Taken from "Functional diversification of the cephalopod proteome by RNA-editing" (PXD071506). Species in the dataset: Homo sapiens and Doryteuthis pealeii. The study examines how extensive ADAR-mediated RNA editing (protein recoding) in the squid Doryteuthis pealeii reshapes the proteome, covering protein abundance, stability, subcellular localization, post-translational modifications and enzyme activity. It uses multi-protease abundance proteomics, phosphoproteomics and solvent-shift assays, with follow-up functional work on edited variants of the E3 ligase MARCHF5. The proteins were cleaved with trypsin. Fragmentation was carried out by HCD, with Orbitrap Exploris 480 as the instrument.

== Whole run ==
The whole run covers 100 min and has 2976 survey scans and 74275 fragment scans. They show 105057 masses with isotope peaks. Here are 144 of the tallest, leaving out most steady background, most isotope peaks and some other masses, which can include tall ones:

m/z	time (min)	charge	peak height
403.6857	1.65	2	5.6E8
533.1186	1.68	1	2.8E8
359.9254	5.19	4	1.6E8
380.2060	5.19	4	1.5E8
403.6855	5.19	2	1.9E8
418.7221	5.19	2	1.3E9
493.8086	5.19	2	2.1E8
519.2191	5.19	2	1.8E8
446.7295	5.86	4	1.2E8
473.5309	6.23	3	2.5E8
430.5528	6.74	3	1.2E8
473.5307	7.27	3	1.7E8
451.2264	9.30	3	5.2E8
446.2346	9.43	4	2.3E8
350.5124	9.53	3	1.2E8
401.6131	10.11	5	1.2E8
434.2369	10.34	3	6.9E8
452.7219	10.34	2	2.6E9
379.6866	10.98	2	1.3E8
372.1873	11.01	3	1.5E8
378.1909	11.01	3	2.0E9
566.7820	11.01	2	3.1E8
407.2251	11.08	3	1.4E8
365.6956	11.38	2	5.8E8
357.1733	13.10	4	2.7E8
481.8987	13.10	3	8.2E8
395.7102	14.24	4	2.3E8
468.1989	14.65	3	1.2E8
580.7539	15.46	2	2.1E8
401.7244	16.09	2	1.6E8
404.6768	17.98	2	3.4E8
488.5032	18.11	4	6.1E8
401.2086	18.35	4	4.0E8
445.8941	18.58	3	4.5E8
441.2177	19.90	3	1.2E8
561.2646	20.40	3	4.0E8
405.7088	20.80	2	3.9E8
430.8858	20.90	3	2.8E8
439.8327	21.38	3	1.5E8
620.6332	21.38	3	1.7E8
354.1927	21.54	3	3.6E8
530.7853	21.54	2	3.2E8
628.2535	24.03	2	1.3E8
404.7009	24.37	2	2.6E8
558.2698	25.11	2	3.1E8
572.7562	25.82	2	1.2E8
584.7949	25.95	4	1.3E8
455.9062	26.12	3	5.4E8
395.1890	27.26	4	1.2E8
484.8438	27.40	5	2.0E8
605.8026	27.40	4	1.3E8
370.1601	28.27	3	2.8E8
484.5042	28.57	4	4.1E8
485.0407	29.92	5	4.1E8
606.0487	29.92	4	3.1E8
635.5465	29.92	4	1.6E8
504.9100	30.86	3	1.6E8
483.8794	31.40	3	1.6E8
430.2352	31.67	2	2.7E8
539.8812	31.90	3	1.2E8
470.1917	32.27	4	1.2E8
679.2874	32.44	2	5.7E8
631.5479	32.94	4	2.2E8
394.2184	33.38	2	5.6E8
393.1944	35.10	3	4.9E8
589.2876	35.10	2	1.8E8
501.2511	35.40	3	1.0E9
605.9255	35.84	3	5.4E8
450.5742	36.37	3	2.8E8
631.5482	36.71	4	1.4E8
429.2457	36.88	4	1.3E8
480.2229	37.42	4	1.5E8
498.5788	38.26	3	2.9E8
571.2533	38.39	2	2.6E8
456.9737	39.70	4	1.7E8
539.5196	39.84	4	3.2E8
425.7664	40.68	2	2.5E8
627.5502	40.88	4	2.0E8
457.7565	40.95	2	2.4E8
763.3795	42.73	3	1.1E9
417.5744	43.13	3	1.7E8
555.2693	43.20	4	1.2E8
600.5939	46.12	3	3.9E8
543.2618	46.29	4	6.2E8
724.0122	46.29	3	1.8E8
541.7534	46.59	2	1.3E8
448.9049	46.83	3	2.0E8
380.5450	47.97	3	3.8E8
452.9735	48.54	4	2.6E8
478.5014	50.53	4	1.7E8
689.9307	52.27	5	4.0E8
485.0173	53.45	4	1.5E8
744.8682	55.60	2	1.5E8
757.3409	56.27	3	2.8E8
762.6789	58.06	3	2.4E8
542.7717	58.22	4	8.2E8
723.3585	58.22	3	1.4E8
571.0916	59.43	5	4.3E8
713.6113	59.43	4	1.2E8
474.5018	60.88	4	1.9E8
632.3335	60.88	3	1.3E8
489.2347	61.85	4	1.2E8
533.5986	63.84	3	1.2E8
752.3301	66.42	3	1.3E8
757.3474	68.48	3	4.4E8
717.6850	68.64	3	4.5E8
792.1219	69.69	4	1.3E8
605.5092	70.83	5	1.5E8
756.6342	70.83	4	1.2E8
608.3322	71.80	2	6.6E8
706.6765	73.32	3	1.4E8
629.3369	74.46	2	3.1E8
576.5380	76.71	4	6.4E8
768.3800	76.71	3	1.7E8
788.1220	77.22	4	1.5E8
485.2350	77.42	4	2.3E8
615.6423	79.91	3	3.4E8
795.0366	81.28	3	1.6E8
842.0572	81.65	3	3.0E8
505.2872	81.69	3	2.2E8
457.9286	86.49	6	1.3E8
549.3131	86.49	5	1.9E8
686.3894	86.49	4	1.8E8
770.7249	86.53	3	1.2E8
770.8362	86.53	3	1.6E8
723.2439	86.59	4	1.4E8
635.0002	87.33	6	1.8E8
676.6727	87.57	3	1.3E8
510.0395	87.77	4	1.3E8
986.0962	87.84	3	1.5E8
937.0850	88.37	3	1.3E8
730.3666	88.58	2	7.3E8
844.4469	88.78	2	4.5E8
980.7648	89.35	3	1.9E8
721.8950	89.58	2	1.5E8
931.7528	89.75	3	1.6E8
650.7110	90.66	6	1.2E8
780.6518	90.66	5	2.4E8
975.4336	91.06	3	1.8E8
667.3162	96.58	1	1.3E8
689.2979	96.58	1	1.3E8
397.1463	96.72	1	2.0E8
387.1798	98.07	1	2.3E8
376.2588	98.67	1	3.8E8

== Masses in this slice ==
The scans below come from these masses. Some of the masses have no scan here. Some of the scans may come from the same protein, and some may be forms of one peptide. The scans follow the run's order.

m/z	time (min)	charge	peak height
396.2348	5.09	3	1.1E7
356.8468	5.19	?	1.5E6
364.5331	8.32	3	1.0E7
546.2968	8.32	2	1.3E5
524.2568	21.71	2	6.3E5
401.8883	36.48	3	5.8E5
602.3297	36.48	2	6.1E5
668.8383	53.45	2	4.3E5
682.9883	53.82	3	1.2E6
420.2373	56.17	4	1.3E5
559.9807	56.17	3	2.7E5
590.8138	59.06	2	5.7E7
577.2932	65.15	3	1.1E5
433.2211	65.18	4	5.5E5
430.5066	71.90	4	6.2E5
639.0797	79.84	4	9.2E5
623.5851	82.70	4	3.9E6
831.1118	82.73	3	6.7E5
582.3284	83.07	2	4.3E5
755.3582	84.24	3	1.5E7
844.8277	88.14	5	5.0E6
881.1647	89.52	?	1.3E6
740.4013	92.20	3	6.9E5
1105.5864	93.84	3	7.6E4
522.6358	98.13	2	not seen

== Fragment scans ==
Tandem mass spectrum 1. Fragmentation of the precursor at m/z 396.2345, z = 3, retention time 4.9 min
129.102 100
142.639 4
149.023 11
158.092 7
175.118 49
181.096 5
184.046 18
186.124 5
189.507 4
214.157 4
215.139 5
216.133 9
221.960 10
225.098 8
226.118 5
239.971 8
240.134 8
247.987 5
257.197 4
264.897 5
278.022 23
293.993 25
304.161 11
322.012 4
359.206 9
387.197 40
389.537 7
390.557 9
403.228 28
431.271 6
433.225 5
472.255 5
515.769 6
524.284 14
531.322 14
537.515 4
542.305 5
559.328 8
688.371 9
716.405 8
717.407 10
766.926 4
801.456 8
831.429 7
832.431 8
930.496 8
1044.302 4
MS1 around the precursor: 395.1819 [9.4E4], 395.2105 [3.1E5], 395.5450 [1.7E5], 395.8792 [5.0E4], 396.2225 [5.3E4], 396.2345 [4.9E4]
Peptide: no reliable match

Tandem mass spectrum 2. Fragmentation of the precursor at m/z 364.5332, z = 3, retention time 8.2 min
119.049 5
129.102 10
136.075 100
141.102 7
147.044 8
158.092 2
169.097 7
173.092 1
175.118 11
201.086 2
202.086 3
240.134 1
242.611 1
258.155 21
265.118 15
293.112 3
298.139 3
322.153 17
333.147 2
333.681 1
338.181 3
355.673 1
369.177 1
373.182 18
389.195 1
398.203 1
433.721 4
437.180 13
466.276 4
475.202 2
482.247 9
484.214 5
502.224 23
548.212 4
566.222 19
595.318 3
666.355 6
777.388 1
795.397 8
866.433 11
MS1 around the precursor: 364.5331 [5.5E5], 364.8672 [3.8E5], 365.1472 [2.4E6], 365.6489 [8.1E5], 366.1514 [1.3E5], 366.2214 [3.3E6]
Peptide: KPAEAERYK
Match confidence: 0.99
Competing matches: none found
From: Flotillin-1 (FLOT1, O75955, Homo sapiens)
Annotated peaks: {"129.102": "y1-18", "136.075": "immonium Y", "141.102": "internal-PA-28", "169.097": "internal-PA", "173.092": "internal-AE-28", "201.086": "internal-AE", "240.134": "b5-18^2", "298.139": "internal-PAE", "333.681": "y5^2", "369.177": "internal-PAEA", "389.195": "y6-18^2", "398.203": "y6^2", "433.721": "y7^2", "466.276": "y3", "482.247": "y8^2", "595.318": "y4", "666.355": "y5", "777.388": "y6-18", "795.397": "y6", "866.433": "y7"}

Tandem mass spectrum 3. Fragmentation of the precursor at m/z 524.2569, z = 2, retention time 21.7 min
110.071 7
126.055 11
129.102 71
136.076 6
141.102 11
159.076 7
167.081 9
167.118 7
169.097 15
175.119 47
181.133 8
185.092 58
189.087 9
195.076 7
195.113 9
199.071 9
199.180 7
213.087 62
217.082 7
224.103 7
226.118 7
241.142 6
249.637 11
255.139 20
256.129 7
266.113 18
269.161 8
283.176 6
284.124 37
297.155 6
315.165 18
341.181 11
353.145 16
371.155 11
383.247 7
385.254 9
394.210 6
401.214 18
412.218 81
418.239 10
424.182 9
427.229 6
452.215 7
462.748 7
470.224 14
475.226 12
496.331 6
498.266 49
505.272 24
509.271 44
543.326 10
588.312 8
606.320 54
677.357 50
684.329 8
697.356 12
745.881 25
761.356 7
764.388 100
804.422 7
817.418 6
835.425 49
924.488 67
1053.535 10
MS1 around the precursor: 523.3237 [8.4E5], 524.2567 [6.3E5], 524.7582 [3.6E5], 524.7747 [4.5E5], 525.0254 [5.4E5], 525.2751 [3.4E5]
Peptide: DPASATSGSVR
Match confidence: 0.99
Competing matches: none found
From: Kv2 voltage-gated potassium channel (O18476, Doryteuthis pealeii)
Annotated peaks: {"141.102": "internal-PA-28", "159.076": "internal-AS", "169.097": "internal-PA", "175.119": "y1", "185.092": "a2", "189.087": "internal-TS", "195.076": "b2-18", "213.087": "b2", "256.129": "a3", "266.113": "b3-18", "284.124": "b3", "353.145": "b4-18", "371.155": "b4", "401.214": "y4-17", "418.239": "y4", "424.182": "b5-18", "505.272": "y5", "588.312": "y6-18", "606.320": "y6", "677.357": "y7", "764.388": "y8", "817.418": "y9-18", "835.425": "y9"}

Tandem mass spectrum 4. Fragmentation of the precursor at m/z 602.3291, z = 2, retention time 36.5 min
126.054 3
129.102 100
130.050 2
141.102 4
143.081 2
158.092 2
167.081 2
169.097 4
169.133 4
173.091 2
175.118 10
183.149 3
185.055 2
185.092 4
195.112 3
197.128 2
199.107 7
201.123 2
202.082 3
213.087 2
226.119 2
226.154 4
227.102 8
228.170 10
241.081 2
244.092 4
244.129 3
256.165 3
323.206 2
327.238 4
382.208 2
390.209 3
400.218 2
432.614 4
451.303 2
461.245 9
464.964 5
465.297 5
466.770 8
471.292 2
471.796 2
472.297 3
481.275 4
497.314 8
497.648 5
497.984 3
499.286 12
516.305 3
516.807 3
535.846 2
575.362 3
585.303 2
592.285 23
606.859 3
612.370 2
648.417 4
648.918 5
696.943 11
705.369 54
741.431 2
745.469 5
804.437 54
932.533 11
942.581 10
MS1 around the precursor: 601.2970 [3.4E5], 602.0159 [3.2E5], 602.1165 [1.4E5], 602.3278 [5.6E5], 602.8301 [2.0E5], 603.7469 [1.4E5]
Peptide: GDVKVIMATNR
Match confidence: 0.99
Competing matches: none found
From: 26S proteasome regulatory subunit 4 (PSMC1, P62191, Homo sapiens)
Annotated peaks: {"158.092": "y1-17", "173.091": "internal-AT", "175.118": "y1", "228.170": "internal-VK", "244.129": "a3", "327.238": "internal-VKV", "382.208": "b4-18", "390.209": "y3", "400.218": "b4", "461.245": "y4", "466.770": "y8^2", "471.292": "a5", "472.297": "internal-KVIM", "481.275": "b5-18", "499.286": "b5", "516.305": "y9^2", "516.807": "y9^2 13C", "592.285": "y5", "612.370": "b6", "705.369": "y6", "804.437": "y7", "932.533": "y8"}

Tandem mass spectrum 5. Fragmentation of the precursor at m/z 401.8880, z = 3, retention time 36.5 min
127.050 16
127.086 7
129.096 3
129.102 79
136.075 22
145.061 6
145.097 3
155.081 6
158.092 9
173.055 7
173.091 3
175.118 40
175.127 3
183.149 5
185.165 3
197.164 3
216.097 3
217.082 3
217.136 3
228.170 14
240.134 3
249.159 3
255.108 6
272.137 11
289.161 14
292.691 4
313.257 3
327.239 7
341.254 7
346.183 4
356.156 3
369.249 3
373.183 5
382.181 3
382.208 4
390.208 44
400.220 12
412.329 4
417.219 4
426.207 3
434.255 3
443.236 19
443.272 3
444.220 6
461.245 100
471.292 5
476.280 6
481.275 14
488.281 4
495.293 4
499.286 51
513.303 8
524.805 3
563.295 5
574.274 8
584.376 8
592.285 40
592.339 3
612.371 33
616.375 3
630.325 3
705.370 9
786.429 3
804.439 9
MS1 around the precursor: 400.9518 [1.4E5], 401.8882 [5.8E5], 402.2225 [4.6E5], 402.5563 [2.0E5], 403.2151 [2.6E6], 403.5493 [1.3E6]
Same neutral mass as scan 4, in a different charge state and at about the same time. The peaks in common include that scan's b5, b6, y1, y3, y4, y5, y6 and y7.
Peptide: GDVKVIMATNR
Match confidence: 0.99
Competing matches: none found
From: 26S proteasome regulatory subunit 4 (PSMC1, P62191, Homo sapiens)
Annotated peaks: {"145.061": "a2", "145.097": "internal-AT-28", "155.081": "internal-AT-18", "158.092": "y1-17", "173.055": "b2", "173.091": "internal-AT", "175.118": "y1", "216.097": "internal-TN", "228.170": "internal-VK", "272.137": "y2-17", "289.161": "y2", "327.239": "internal-VKV", "341.254": "internal-KVI", "373.183": "y3-17", "382.208": "b4-18", "390.208": "y3", "400.220": "b4", "443.236": "y4-18", "444.220": "y4-17", "461.245": "y4", "471.292": "a5", "481.275": "b5-18", "499.286": "b5", "574.274": "y5-18", "584.376": "a6", "592.285": "y5", "612.371": "b6", "705.370": "y6", "786.429": "y7-18", "804.439": "y7"}

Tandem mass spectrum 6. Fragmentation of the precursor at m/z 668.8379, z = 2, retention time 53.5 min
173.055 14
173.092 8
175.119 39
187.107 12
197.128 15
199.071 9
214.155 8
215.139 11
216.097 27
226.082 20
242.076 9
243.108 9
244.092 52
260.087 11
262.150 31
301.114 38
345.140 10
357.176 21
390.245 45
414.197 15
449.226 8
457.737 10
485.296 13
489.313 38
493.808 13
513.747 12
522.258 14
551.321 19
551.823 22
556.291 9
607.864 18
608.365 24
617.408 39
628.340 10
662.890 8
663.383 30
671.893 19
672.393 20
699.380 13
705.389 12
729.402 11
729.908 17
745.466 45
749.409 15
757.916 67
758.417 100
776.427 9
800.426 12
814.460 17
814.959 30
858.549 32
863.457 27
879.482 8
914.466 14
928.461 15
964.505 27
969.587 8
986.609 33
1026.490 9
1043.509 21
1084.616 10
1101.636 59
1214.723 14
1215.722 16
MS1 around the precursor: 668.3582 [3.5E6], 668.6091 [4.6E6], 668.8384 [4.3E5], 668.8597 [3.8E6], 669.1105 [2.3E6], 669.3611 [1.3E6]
Peptide: GSDLTSATSLAASR
Match confidence: 0.99
Competing matches: none found
From: Kv2 voltage-gated potassium channel (O18476, Doryteuthis pealeii)
Annotated peaks: {"175.119": "y1", "242.076": "b3-18", "260.087": "b3", "262.150": "y2", "705.389": "y7", "758.417": "y8-18", "776.427": "y8", "863.457": "y9", "964.505": "y10"}

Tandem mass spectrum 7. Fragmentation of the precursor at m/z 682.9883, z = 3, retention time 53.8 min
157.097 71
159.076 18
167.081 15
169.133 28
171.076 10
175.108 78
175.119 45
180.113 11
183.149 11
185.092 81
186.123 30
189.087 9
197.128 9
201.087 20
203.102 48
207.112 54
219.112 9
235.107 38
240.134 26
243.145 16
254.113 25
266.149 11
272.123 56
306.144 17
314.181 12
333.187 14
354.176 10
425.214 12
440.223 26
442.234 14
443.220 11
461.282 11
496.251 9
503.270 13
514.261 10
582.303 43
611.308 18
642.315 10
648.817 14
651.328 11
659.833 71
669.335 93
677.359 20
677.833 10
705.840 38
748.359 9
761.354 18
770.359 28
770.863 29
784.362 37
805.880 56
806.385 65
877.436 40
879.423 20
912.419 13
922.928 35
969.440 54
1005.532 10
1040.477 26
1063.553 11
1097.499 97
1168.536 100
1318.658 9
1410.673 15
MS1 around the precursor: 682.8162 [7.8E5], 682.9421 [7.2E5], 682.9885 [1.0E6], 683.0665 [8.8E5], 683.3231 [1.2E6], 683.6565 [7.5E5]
Peptide: TTSFAEGGKAGAGQDSPFYR
Match confidence: 0.99
Competing matches: none found
From: Glycogen synthase kinase 3 (GSK3, A0A8E6P5B8, Doryteuthis pealeii)
Annotated peaks: {"171.076": "internal-TS-18", "175.108": "a2", "175.119": "y1", "185.092": "b2-18", "186.123": "internal-GK", "189.087": "internal-TS", "201.087": "internal-AE", "203.102": "b2", "207.112": "internal-SF-28", "219.112": "internal-FA", "235.107": "internal-SF", "243.145": "internal-GGK", "272.123": "b3-18", "306.144": "internal-SFA", "314.181": "internal-GGKA", "582.303": "y4", "648.817": "y12^2", "651.328": "y5-18", "669.335": "y5", "705.840": "y14^2", "761.354": "y15-18^2", "770.359": "y15^2", "770.863": "y15^2 13C", "784.362": "y6", "805.880": "y16^2", "806.385": "y16^2 13C", "879.423": "b9", "912.419": "y7", "922.928": "y18^2", "969.440": "y8", "1040.477": "y9", "1097.499": "y10", "1168.536": "y11", "1410.673": "y14"}

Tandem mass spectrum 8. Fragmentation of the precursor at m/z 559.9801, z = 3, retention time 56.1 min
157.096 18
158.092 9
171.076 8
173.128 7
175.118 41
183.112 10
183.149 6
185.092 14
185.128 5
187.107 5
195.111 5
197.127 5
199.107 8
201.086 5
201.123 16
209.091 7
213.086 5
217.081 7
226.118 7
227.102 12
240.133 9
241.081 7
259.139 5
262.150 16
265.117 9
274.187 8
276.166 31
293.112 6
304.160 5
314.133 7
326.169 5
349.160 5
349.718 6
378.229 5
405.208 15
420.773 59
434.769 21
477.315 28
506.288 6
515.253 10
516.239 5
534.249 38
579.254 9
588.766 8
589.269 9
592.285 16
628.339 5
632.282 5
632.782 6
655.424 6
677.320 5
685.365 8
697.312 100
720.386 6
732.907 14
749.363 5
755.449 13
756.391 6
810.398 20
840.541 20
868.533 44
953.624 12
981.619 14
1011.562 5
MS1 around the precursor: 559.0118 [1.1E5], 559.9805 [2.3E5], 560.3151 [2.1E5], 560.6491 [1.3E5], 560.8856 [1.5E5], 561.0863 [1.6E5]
Peptide: GGVKRISGLIYEETR
Match confidence: 0.99
Competing matches: none found
From: Histone H4 (H4C1, P62805, Homo sapiens)
Annotated peaks: {"157.096": "internal-GV", "158.092": "y1-17", "173.128": "internal-IS-28", "175.118": "y1", "183.112": "internal-IS-18", "201.123": "internal-IS", "259.139": "y2-17", "265.117": "internal-YE-28", "276.166": "y2", "293.112": "internal-YE", "349.160": "y5^2", "349.718": "b7^2", "378.229": "b8^2", "405.208": "y3", "434.769": "b9^2", "516.239": "y4-18", "534.249": "y4", "697.312": "y5", "732.907": "y12^2", "755.449": "b8", "810.398": "y6", "840.541": "a9", "868.533": "b9", "953.624": "a10", "981.619": "b10"}

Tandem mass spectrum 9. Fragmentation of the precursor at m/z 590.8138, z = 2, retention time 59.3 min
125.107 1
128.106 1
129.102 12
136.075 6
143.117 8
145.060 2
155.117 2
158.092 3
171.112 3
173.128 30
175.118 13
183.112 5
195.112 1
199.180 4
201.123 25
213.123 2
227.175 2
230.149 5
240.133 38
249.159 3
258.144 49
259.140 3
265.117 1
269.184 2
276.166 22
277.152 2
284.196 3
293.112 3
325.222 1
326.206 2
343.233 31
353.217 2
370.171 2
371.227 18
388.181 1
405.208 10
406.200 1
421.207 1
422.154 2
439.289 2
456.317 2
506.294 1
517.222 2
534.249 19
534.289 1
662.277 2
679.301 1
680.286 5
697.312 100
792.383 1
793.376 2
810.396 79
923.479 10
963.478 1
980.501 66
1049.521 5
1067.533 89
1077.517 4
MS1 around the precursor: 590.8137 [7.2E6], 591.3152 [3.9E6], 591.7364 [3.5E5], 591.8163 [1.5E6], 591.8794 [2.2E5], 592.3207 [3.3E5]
Relative to scan 8, this peptide measures about 497.31 Da lighter. Recurring here: scan 8's y1, y2, y3, y4, y5 and y6. Moved by the same mass: that scan's b8 to 258.144 (b3 here), b9 to 371.227 (b4 here).
Peptide: ISGLIYEETR
Match confidence: 0.99
Competing matches: none found
From: Histone H4 (H4C1, P62805, Homo sapiens)
Annotated peaks: {"136.075": "immonium Y", "143.117": "internal-GL-28", "145.060": "internal-SG", "158.092": "y1-17", "171.112": "internal-GL", "173.128": "a2", "175.118": "y1", "183.112": "b2-18", "199.180": "internal-LI-28", "201.123": "b2", "227.175": "internal-LI", "230.149": "a3", "240.133": "b3-18", "249.159": "internal-IY-28", "258.144": "b3", "259.140": "y2-17", "265.117": "internal-YE-28", "276.166": "y2", "277.152": "internal-IY", "284.196": "internal-GLI", "293.112": "internal-YE", "343.233": "a4", "353.217": "b4-18", "371.227": "b4", "388.181": "y3-17", "405.208": "y3", "422.154": "internal-YEE", "517.222": "y4-17", "534.249": "y4", "679.301": "y5-18", "680.286": "y5-17", "697.312": "y5", "792.383": "y6-18", "793.376": "y6-17", "810.396": "y6", "923.479": "y7", "963.478": "y8-17", "980.501": "y8", "1049.521": "y9-18", "1067.533": "y9"}

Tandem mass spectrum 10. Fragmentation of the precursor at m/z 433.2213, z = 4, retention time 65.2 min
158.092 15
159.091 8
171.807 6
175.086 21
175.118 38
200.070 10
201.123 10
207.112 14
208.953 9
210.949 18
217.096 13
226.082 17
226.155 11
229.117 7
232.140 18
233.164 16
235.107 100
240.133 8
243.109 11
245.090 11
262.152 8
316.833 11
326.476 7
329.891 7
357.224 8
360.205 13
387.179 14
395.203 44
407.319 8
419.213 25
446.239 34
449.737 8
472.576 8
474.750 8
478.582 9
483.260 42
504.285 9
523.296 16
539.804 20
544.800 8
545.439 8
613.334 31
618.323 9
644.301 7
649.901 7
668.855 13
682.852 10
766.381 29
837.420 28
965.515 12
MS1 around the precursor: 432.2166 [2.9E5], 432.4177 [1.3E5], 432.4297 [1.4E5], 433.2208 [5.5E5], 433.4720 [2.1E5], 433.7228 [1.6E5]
Peptide: DFNQFIKANEKYGR
Match confidence: 0.99
Competing matches: none found
From: SWI/SNF-related matrix-associated actin-dependent regulator of chromatin subfamily A member 1 (SMARCA1, P28370, Homo sapiens)
Annotated peaks: {"158.092": "y1-17", "175.118": "y1", "232.140": "y2", "235.107": "a2", "243.109": "internal-NQ", "245.090": "b2-18", "262.152": "y4^2", "360.205": "y9^3", "395.203": "y3", "419.213": "y7^2", "474.750": "y8-17^2", "483.260": "y8^2", "523.296": "y4", "539.804": "y9^2", "613.334": "y10^2", "668.855": "y11-17^2", "766.381": "y6", "837.420": "y7", "965.515": "y8"}

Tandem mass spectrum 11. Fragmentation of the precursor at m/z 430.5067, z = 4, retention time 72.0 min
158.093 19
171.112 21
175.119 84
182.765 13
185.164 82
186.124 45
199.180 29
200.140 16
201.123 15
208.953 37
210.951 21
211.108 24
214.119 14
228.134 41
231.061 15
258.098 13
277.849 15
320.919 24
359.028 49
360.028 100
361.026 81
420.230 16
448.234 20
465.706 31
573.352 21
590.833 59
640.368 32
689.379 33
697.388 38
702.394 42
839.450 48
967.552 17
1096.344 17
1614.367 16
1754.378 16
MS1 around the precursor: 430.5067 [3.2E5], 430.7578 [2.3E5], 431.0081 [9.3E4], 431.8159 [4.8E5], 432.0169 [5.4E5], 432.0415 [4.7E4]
Peptide: VILNVGGVKHEVLWR
Match confidence: 0.99
Competing matches: none found
From: Kv2 voltage-gated potassium channel (O18476, Doryteuthis pealeii)
Annotated peaks: {"158.093": "y1-17", "175.119": "y1", "185.164": "a2", "214.119": "internal-VGG", "420.230": "y6^2", "573.352": "y4", "590.833": "y10^2", "640.368": "y11^2", "697.388": "y12^2", "702.394": "y5", "839.450": "y6", "967.552": "y7"}

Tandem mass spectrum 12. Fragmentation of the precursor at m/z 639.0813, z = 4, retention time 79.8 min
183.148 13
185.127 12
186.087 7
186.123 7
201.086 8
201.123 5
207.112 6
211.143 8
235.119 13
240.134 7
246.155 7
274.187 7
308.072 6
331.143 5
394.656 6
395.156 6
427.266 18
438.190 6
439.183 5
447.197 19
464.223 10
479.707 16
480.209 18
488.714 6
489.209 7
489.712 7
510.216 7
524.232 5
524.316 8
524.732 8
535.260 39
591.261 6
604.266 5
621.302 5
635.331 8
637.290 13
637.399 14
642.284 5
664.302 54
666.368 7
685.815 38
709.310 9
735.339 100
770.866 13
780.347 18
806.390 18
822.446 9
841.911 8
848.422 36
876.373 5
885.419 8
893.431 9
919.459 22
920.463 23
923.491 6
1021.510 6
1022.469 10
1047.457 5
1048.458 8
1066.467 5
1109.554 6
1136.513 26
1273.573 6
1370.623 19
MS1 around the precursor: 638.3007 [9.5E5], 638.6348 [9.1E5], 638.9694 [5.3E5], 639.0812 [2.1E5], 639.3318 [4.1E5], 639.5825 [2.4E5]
Peptide: GQKIPIFSAAGLPHNEIAAQIC[+119.0041]R
Match confidence: 0.85
Competing matches: none found
From: V-type proton ATPase subunit B, brain isoform (ATP6V1B2, P21281, Homo sapiens) (or a close relative)
Annotated peaks: {"186.087": "b2", "427.266": "b4", "510.216": "y3", "524.316": "b5", "637.290": "y10^2", "637.399": "b6", "685.815": "y11^2", "709.310": "y5", "770.866": "y13^2", "780.347": "y6", "806.390": "y14^2", "841.911": "y15^2", "885.419": "y16^2", "893.431": "y7", "1022.469": "y8", "1136.513": "y9", "1273.573": "y10", "1370.623": "y11"}

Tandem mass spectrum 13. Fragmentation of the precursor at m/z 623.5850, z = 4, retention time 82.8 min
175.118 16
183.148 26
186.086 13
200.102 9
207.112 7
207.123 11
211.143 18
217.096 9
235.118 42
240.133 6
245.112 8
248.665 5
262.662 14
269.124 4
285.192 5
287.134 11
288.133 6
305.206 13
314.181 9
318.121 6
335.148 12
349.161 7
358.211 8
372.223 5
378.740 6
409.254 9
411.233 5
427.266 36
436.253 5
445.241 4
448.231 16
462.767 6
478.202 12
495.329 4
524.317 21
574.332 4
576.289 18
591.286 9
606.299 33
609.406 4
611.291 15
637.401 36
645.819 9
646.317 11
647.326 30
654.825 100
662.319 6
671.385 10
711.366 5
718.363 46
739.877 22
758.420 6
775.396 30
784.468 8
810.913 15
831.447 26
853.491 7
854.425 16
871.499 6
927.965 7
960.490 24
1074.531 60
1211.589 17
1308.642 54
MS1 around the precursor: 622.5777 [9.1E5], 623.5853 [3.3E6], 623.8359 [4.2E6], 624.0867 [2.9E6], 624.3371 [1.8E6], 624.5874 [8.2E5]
Compared with scan 12, this peptide measures about 61.99 Da lighter. The peaks in common include that scan's b2, b4, b5 and b6. Shifted by that mass: scan 12's y3 to 448.231, y5 to 647.326, y6 to 718.363, y7 to 831.447, y8 to 960.490.
Peptide: GQKIPIFSAAGLPHNEIAAQIC[+57.0215]R
Match confidence: 0.99
Competing matches: none found
From: V-type proton ATPase subunit B, brain isoform (ATP6V1B2, P21281, Homo sapiens) (or a close relative)
Annotated peaks: {"175.118": "y1", "183.148": "internal-IP-28", "186.086": "b2", "200.102": "internal-AQ", "207.123": "internal-PH-28", "211.143": "internal-IP", "235.118": "internal-PH", "262.662": "b5^2", "287.134": "internal-SAAG", "314.181": "b3", "318.121": "y2-17", "335.148": "y2", "349.161": "internal-PHN", "358.211": "internal-PIF", "409.254": "b4-18", "427.266": "b4", "436.253": "b8^2", "445.241": "internal-PIFS", "448.231": "y3", "462.767": "b9-18^2", "478.202": "internal-PHNE", "524.317": "b5", "576.289": "y4", "591.286": "internal-PHNEI", "606.299": "y10^2", "609.406": "a6", "637.401": "b6", "645.819": "y11-18^2", "646.317": "y11-17^2", "647.326": "y5", "654.825": "y11^2", "662.319": "internal-PHNEIA", "711.366": "y12^2", "718.363": "y6", "739.877": "y13^2", "775.396": "y14^2", "784.468": "b7", "810.913": "y15^2", "831.447": "y7", "853.491": "b8-18", "854.425": "y16^2", "871.499": "b8", "927.965": "y17^2", "960.490": "y8", "1074.531": "y9", "1211.589": "y10", "1308.642": "y11"}

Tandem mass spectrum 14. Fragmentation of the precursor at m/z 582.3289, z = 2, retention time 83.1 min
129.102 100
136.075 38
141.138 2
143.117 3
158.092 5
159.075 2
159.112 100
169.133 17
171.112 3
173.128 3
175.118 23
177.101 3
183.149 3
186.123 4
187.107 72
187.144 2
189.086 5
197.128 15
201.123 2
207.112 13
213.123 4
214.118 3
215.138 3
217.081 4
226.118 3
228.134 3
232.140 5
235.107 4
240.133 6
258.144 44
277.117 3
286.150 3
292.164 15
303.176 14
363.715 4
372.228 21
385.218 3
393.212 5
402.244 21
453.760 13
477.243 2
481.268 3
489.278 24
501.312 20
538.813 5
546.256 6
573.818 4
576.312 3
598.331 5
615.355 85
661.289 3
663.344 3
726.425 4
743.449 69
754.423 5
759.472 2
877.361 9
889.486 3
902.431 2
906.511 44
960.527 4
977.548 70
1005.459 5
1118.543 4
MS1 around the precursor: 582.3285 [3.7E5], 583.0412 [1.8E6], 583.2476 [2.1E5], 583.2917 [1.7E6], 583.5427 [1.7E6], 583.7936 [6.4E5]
Peptide: SVAYKNVVGAR
Match confidence: 0.99
Competing matches: none found
From: 14-3-3 protein eta (YWHAH, Q04917, Homo sapiens) (or a close relative)
Annotated peaks: {"136.075": "immonium Y", "143.117": "internal-VA-28", "158.092": "y1-17", "159.112": "a2", "171.112": "internal-VA", "175.118": "y1", "186.123": "internal-NV-28", "187.107": "b2", "207.112": "internal-AY-28", "214.118": "internal-NV", "228.134": "internal-VGA", "235.107": "internal-AY", "240.133": "b3-18", "258.144": "b3", "286.150": "y3-17", "292.164": "internal-YK", "303.176": "y3", "363.715": "y7-17^2", "372.228": "y7^2", "385.218": "y4-17", "402.244": "y4", "453.760": "y8^2", "477.243": "internal-AYKN", "489.278": "y9^2", "501.312": "y5", "538.813": "y10^2", "573.818": "p-17^2", "598.331": "y6-17", "615.355": "y6", "663.344": "b6", "726.425": "y7-17", "743.449": "y7", "889.486": "y8-17", "906.511": "y8", "960.527": "y9-17", "977.548": "y9"}

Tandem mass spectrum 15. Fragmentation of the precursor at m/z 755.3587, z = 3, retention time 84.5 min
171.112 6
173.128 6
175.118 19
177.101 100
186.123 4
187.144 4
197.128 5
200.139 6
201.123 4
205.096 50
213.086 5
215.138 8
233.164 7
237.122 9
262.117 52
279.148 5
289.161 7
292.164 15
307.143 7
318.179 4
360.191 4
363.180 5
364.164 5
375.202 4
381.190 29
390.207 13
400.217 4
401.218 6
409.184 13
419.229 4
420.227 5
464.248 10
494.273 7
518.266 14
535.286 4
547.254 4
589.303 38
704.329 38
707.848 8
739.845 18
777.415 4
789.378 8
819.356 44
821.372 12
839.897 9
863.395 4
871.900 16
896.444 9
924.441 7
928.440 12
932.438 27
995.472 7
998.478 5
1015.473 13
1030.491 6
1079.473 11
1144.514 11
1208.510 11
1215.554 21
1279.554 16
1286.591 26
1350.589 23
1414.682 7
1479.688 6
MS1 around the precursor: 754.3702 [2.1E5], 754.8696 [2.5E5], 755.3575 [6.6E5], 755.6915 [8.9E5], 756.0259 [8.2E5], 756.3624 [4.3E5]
Peptide: unknown

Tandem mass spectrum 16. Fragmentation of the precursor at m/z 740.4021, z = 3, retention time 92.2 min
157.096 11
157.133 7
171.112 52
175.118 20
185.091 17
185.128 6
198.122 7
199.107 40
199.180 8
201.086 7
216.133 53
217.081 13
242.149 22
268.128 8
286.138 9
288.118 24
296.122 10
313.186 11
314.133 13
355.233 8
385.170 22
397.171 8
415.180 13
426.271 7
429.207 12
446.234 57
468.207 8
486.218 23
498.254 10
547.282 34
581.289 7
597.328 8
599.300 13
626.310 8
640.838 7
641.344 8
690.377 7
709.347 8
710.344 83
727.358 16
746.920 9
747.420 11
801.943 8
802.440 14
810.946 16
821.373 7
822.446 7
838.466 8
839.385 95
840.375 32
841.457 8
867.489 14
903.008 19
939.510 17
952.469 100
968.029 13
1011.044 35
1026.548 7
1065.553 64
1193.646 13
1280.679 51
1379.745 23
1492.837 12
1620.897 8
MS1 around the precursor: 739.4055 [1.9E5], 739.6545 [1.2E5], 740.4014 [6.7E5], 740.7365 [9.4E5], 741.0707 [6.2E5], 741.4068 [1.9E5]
Peptide: TPSEAIQLVSKLLEYTPSSR
Match confidence: 0.99
Competing matches: none found
From: Glycogen synthase kinase 3 (GSK3, A0A8E6P5B8, Doryteuthis pealeii)
Annotated peaks: {"157.096": "internal-PS-28", "157.133": "internal-AI-28", "171.112": "a2", "175.118": "y1", "185.091": "internal-PS", "185.128": "internal-AI", "198.122": "internal-SK-18", "199.107": "b2", "201.086": "internal-EA", "216.133": "internal-SK", "217.081": "internal-SE", "242.149": "internal-IQ", "268.128": "b3-18", "286.138": "b3", "288.118": "internal-SEA", "296.122": "internal-PSE-18", "313.186": "internal-AIQ", "314.133": "internal-PSE", "355.233": "internal-IQL", "385.170": "internal-PSEA", "397.171": "b4-18", "415.180": "b4", "426.271": "internal-AIQL", "429.207": "y4-17", "446.234": "y4", "468.207": "b5-18", "486.218": "b5", "498.254": "internal-PSEAI", "547.282": "y5", "581.289": "b6-18", "597.328": "y10^2", "599.300": "b6", "626.310": "internal-PSEAIQ", "640.838": "y11^2", "641.344": "y11^2 13C", "690.377": "y12^2", "709.347": "b7-18", "710.344": "y6", "727.358": "b7", "746.920": "y13^2", "747.420": "y13^2 13C", "801.943": "y14-18^2", "802.440": "y14-17^2", "810.946": "y14^2", "821.373": "y7-18", "839.385": "y7", "867.489": "y15^2", "903.008": "y16^2", "939.510": "b9", "952.469": "y8", "1011.044": "y18^2", "1026.548": "b10", "1065.553": "y9", "1193.646": "y10", "1280.679": "y11", "1379.745": "y12", "1492.837": "y13", "1620.897": "y14"}

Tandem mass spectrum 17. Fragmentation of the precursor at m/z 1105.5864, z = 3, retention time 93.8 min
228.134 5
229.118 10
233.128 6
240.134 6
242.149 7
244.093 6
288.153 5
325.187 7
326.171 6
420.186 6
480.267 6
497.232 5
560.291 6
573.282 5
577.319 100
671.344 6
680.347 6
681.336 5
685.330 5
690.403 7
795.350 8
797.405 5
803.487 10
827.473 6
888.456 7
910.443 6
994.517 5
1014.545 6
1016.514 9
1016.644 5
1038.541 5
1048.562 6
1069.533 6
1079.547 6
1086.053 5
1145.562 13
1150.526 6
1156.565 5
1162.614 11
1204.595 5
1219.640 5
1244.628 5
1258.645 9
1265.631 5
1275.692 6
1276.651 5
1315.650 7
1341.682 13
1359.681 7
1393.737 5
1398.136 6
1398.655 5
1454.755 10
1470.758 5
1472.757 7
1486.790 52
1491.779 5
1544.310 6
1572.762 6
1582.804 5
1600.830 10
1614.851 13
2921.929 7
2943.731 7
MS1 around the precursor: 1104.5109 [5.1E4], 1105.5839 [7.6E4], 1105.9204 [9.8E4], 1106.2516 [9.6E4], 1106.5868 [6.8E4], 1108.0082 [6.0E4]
Peptide: DLPPLFNFTAQELTIQPNLNNMLIPPHAR
Match confidence: 0.90
Competing matches: none found
From: Glycogen synthase kinase 3 (GSK3, A0A8E6P5B8, Doryteuthis pealeii)
Annotated peaks: {"228.134": "internal-NL", "229.118": "b2", "242.149": "internal-IQ", "325.187": "internal-PNL", "326.171": "b3", "480.267": "y4", "560.291": "y5-17", "577.319": "y5", "690.403": "y6", "803.487": "y7", "1048.562": "y9", "1162.614": "y10", "1244.628": "b11", "1275.692": "y11", "1486.790": "y13", "1614.851": "y14"}

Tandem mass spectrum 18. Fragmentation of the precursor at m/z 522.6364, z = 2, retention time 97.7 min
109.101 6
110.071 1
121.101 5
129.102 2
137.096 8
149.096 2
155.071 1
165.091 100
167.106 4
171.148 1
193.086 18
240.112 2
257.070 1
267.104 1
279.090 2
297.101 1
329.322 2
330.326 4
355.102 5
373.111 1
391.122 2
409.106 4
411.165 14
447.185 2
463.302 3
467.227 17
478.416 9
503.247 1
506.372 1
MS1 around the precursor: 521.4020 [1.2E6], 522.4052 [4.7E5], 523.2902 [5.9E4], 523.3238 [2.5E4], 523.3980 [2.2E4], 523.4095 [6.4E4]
Peptide: not identified

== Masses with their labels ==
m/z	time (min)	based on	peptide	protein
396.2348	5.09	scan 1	unassigned	-
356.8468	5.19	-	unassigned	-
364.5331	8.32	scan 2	KPAEAERYK	FLOT1
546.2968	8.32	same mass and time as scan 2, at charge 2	KPAEAERYK	FLOT1
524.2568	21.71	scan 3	DPASATSGSVR	Kv2 voltage-gated potassium channel (O18476)
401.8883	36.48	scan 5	GDVKVIMATNR	PSMC1
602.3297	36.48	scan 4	GDVKVIMATNR	PSMC1
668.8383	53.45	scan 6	GSDLTSATSLAASR	Kv2 voltage-gated potassium channel (O18476)
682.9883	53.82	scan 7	TTSFAEGGKAGAGQDSPFYR	GSK3
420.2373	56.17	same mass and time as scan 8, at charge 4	GGVKRISGLIYEETR	H4C1
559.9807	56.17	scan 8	GGVKRISGLIYEETR	H4C1
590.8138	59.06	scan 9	ISGLIYEETR	H4C1
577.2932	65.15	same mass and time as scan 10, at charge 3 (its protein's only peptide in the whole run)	DFNQFIKANEKYGR	SMARCA1 (rests on one peptide)
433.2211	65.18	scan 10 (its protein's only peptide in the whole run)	DFNQFIKANEKYGR	SMARCA1 (rests on one peptide)
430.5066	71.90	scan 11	VILNVGGVKHEVLWR	Kv2 voltage-gated potassium channel (O18476)
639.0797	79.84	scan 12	GQKIPIFSAAGLPHNEIAAQIC[+119.0041]R	ATP6V1B2 (or a close relative)
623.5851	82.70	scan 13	GQKIPIFSAAGLPHNEIAAQIC[+57.0215]R	ATP6V1B2 (or a close relative)
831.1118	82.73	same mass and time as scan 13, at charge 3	GQKIPIFSAAGLPHNEIAAQIC[+57.0215]R	ATP6V1B2 (or a close relative)
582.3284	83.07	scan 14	SVAYKNVVGAR	YWHAH (or a close relative)
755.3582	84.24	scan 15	unassigned	-
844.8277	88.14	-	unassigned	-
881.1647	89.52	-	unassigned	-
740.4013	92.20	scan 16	TPSEAIQLVSKLLEYTPSSR	GSK3
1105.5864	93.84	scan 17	DLPPLFNFTAQELTIQPNLNNMLIPPHAR	GSK3
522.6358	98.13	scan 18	unassigned	-

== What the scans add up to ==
- Scans 3, 6 and 11: 3 peptides of Kv2 voltage-gated potassium channel (O18476, Doryteuthis pealeii). These scans cover residues 31-44, 108-118 and 225-239 of its 908 residues.
- Scans 7, 16 and 17: 3 peptides of Glycogen synthase kinase 3 (GSK3, A0A8E6P5B8, Doryteuthis pealeii). These scans cover residues 7-26, 310-329 and 356-384 of its 427 residues.
- Scans 8 and 9: 2 peptides of Histone H4 (H4C1, P62805, Homo sapiens). These scans cover residues 42-56 of its 103 residues.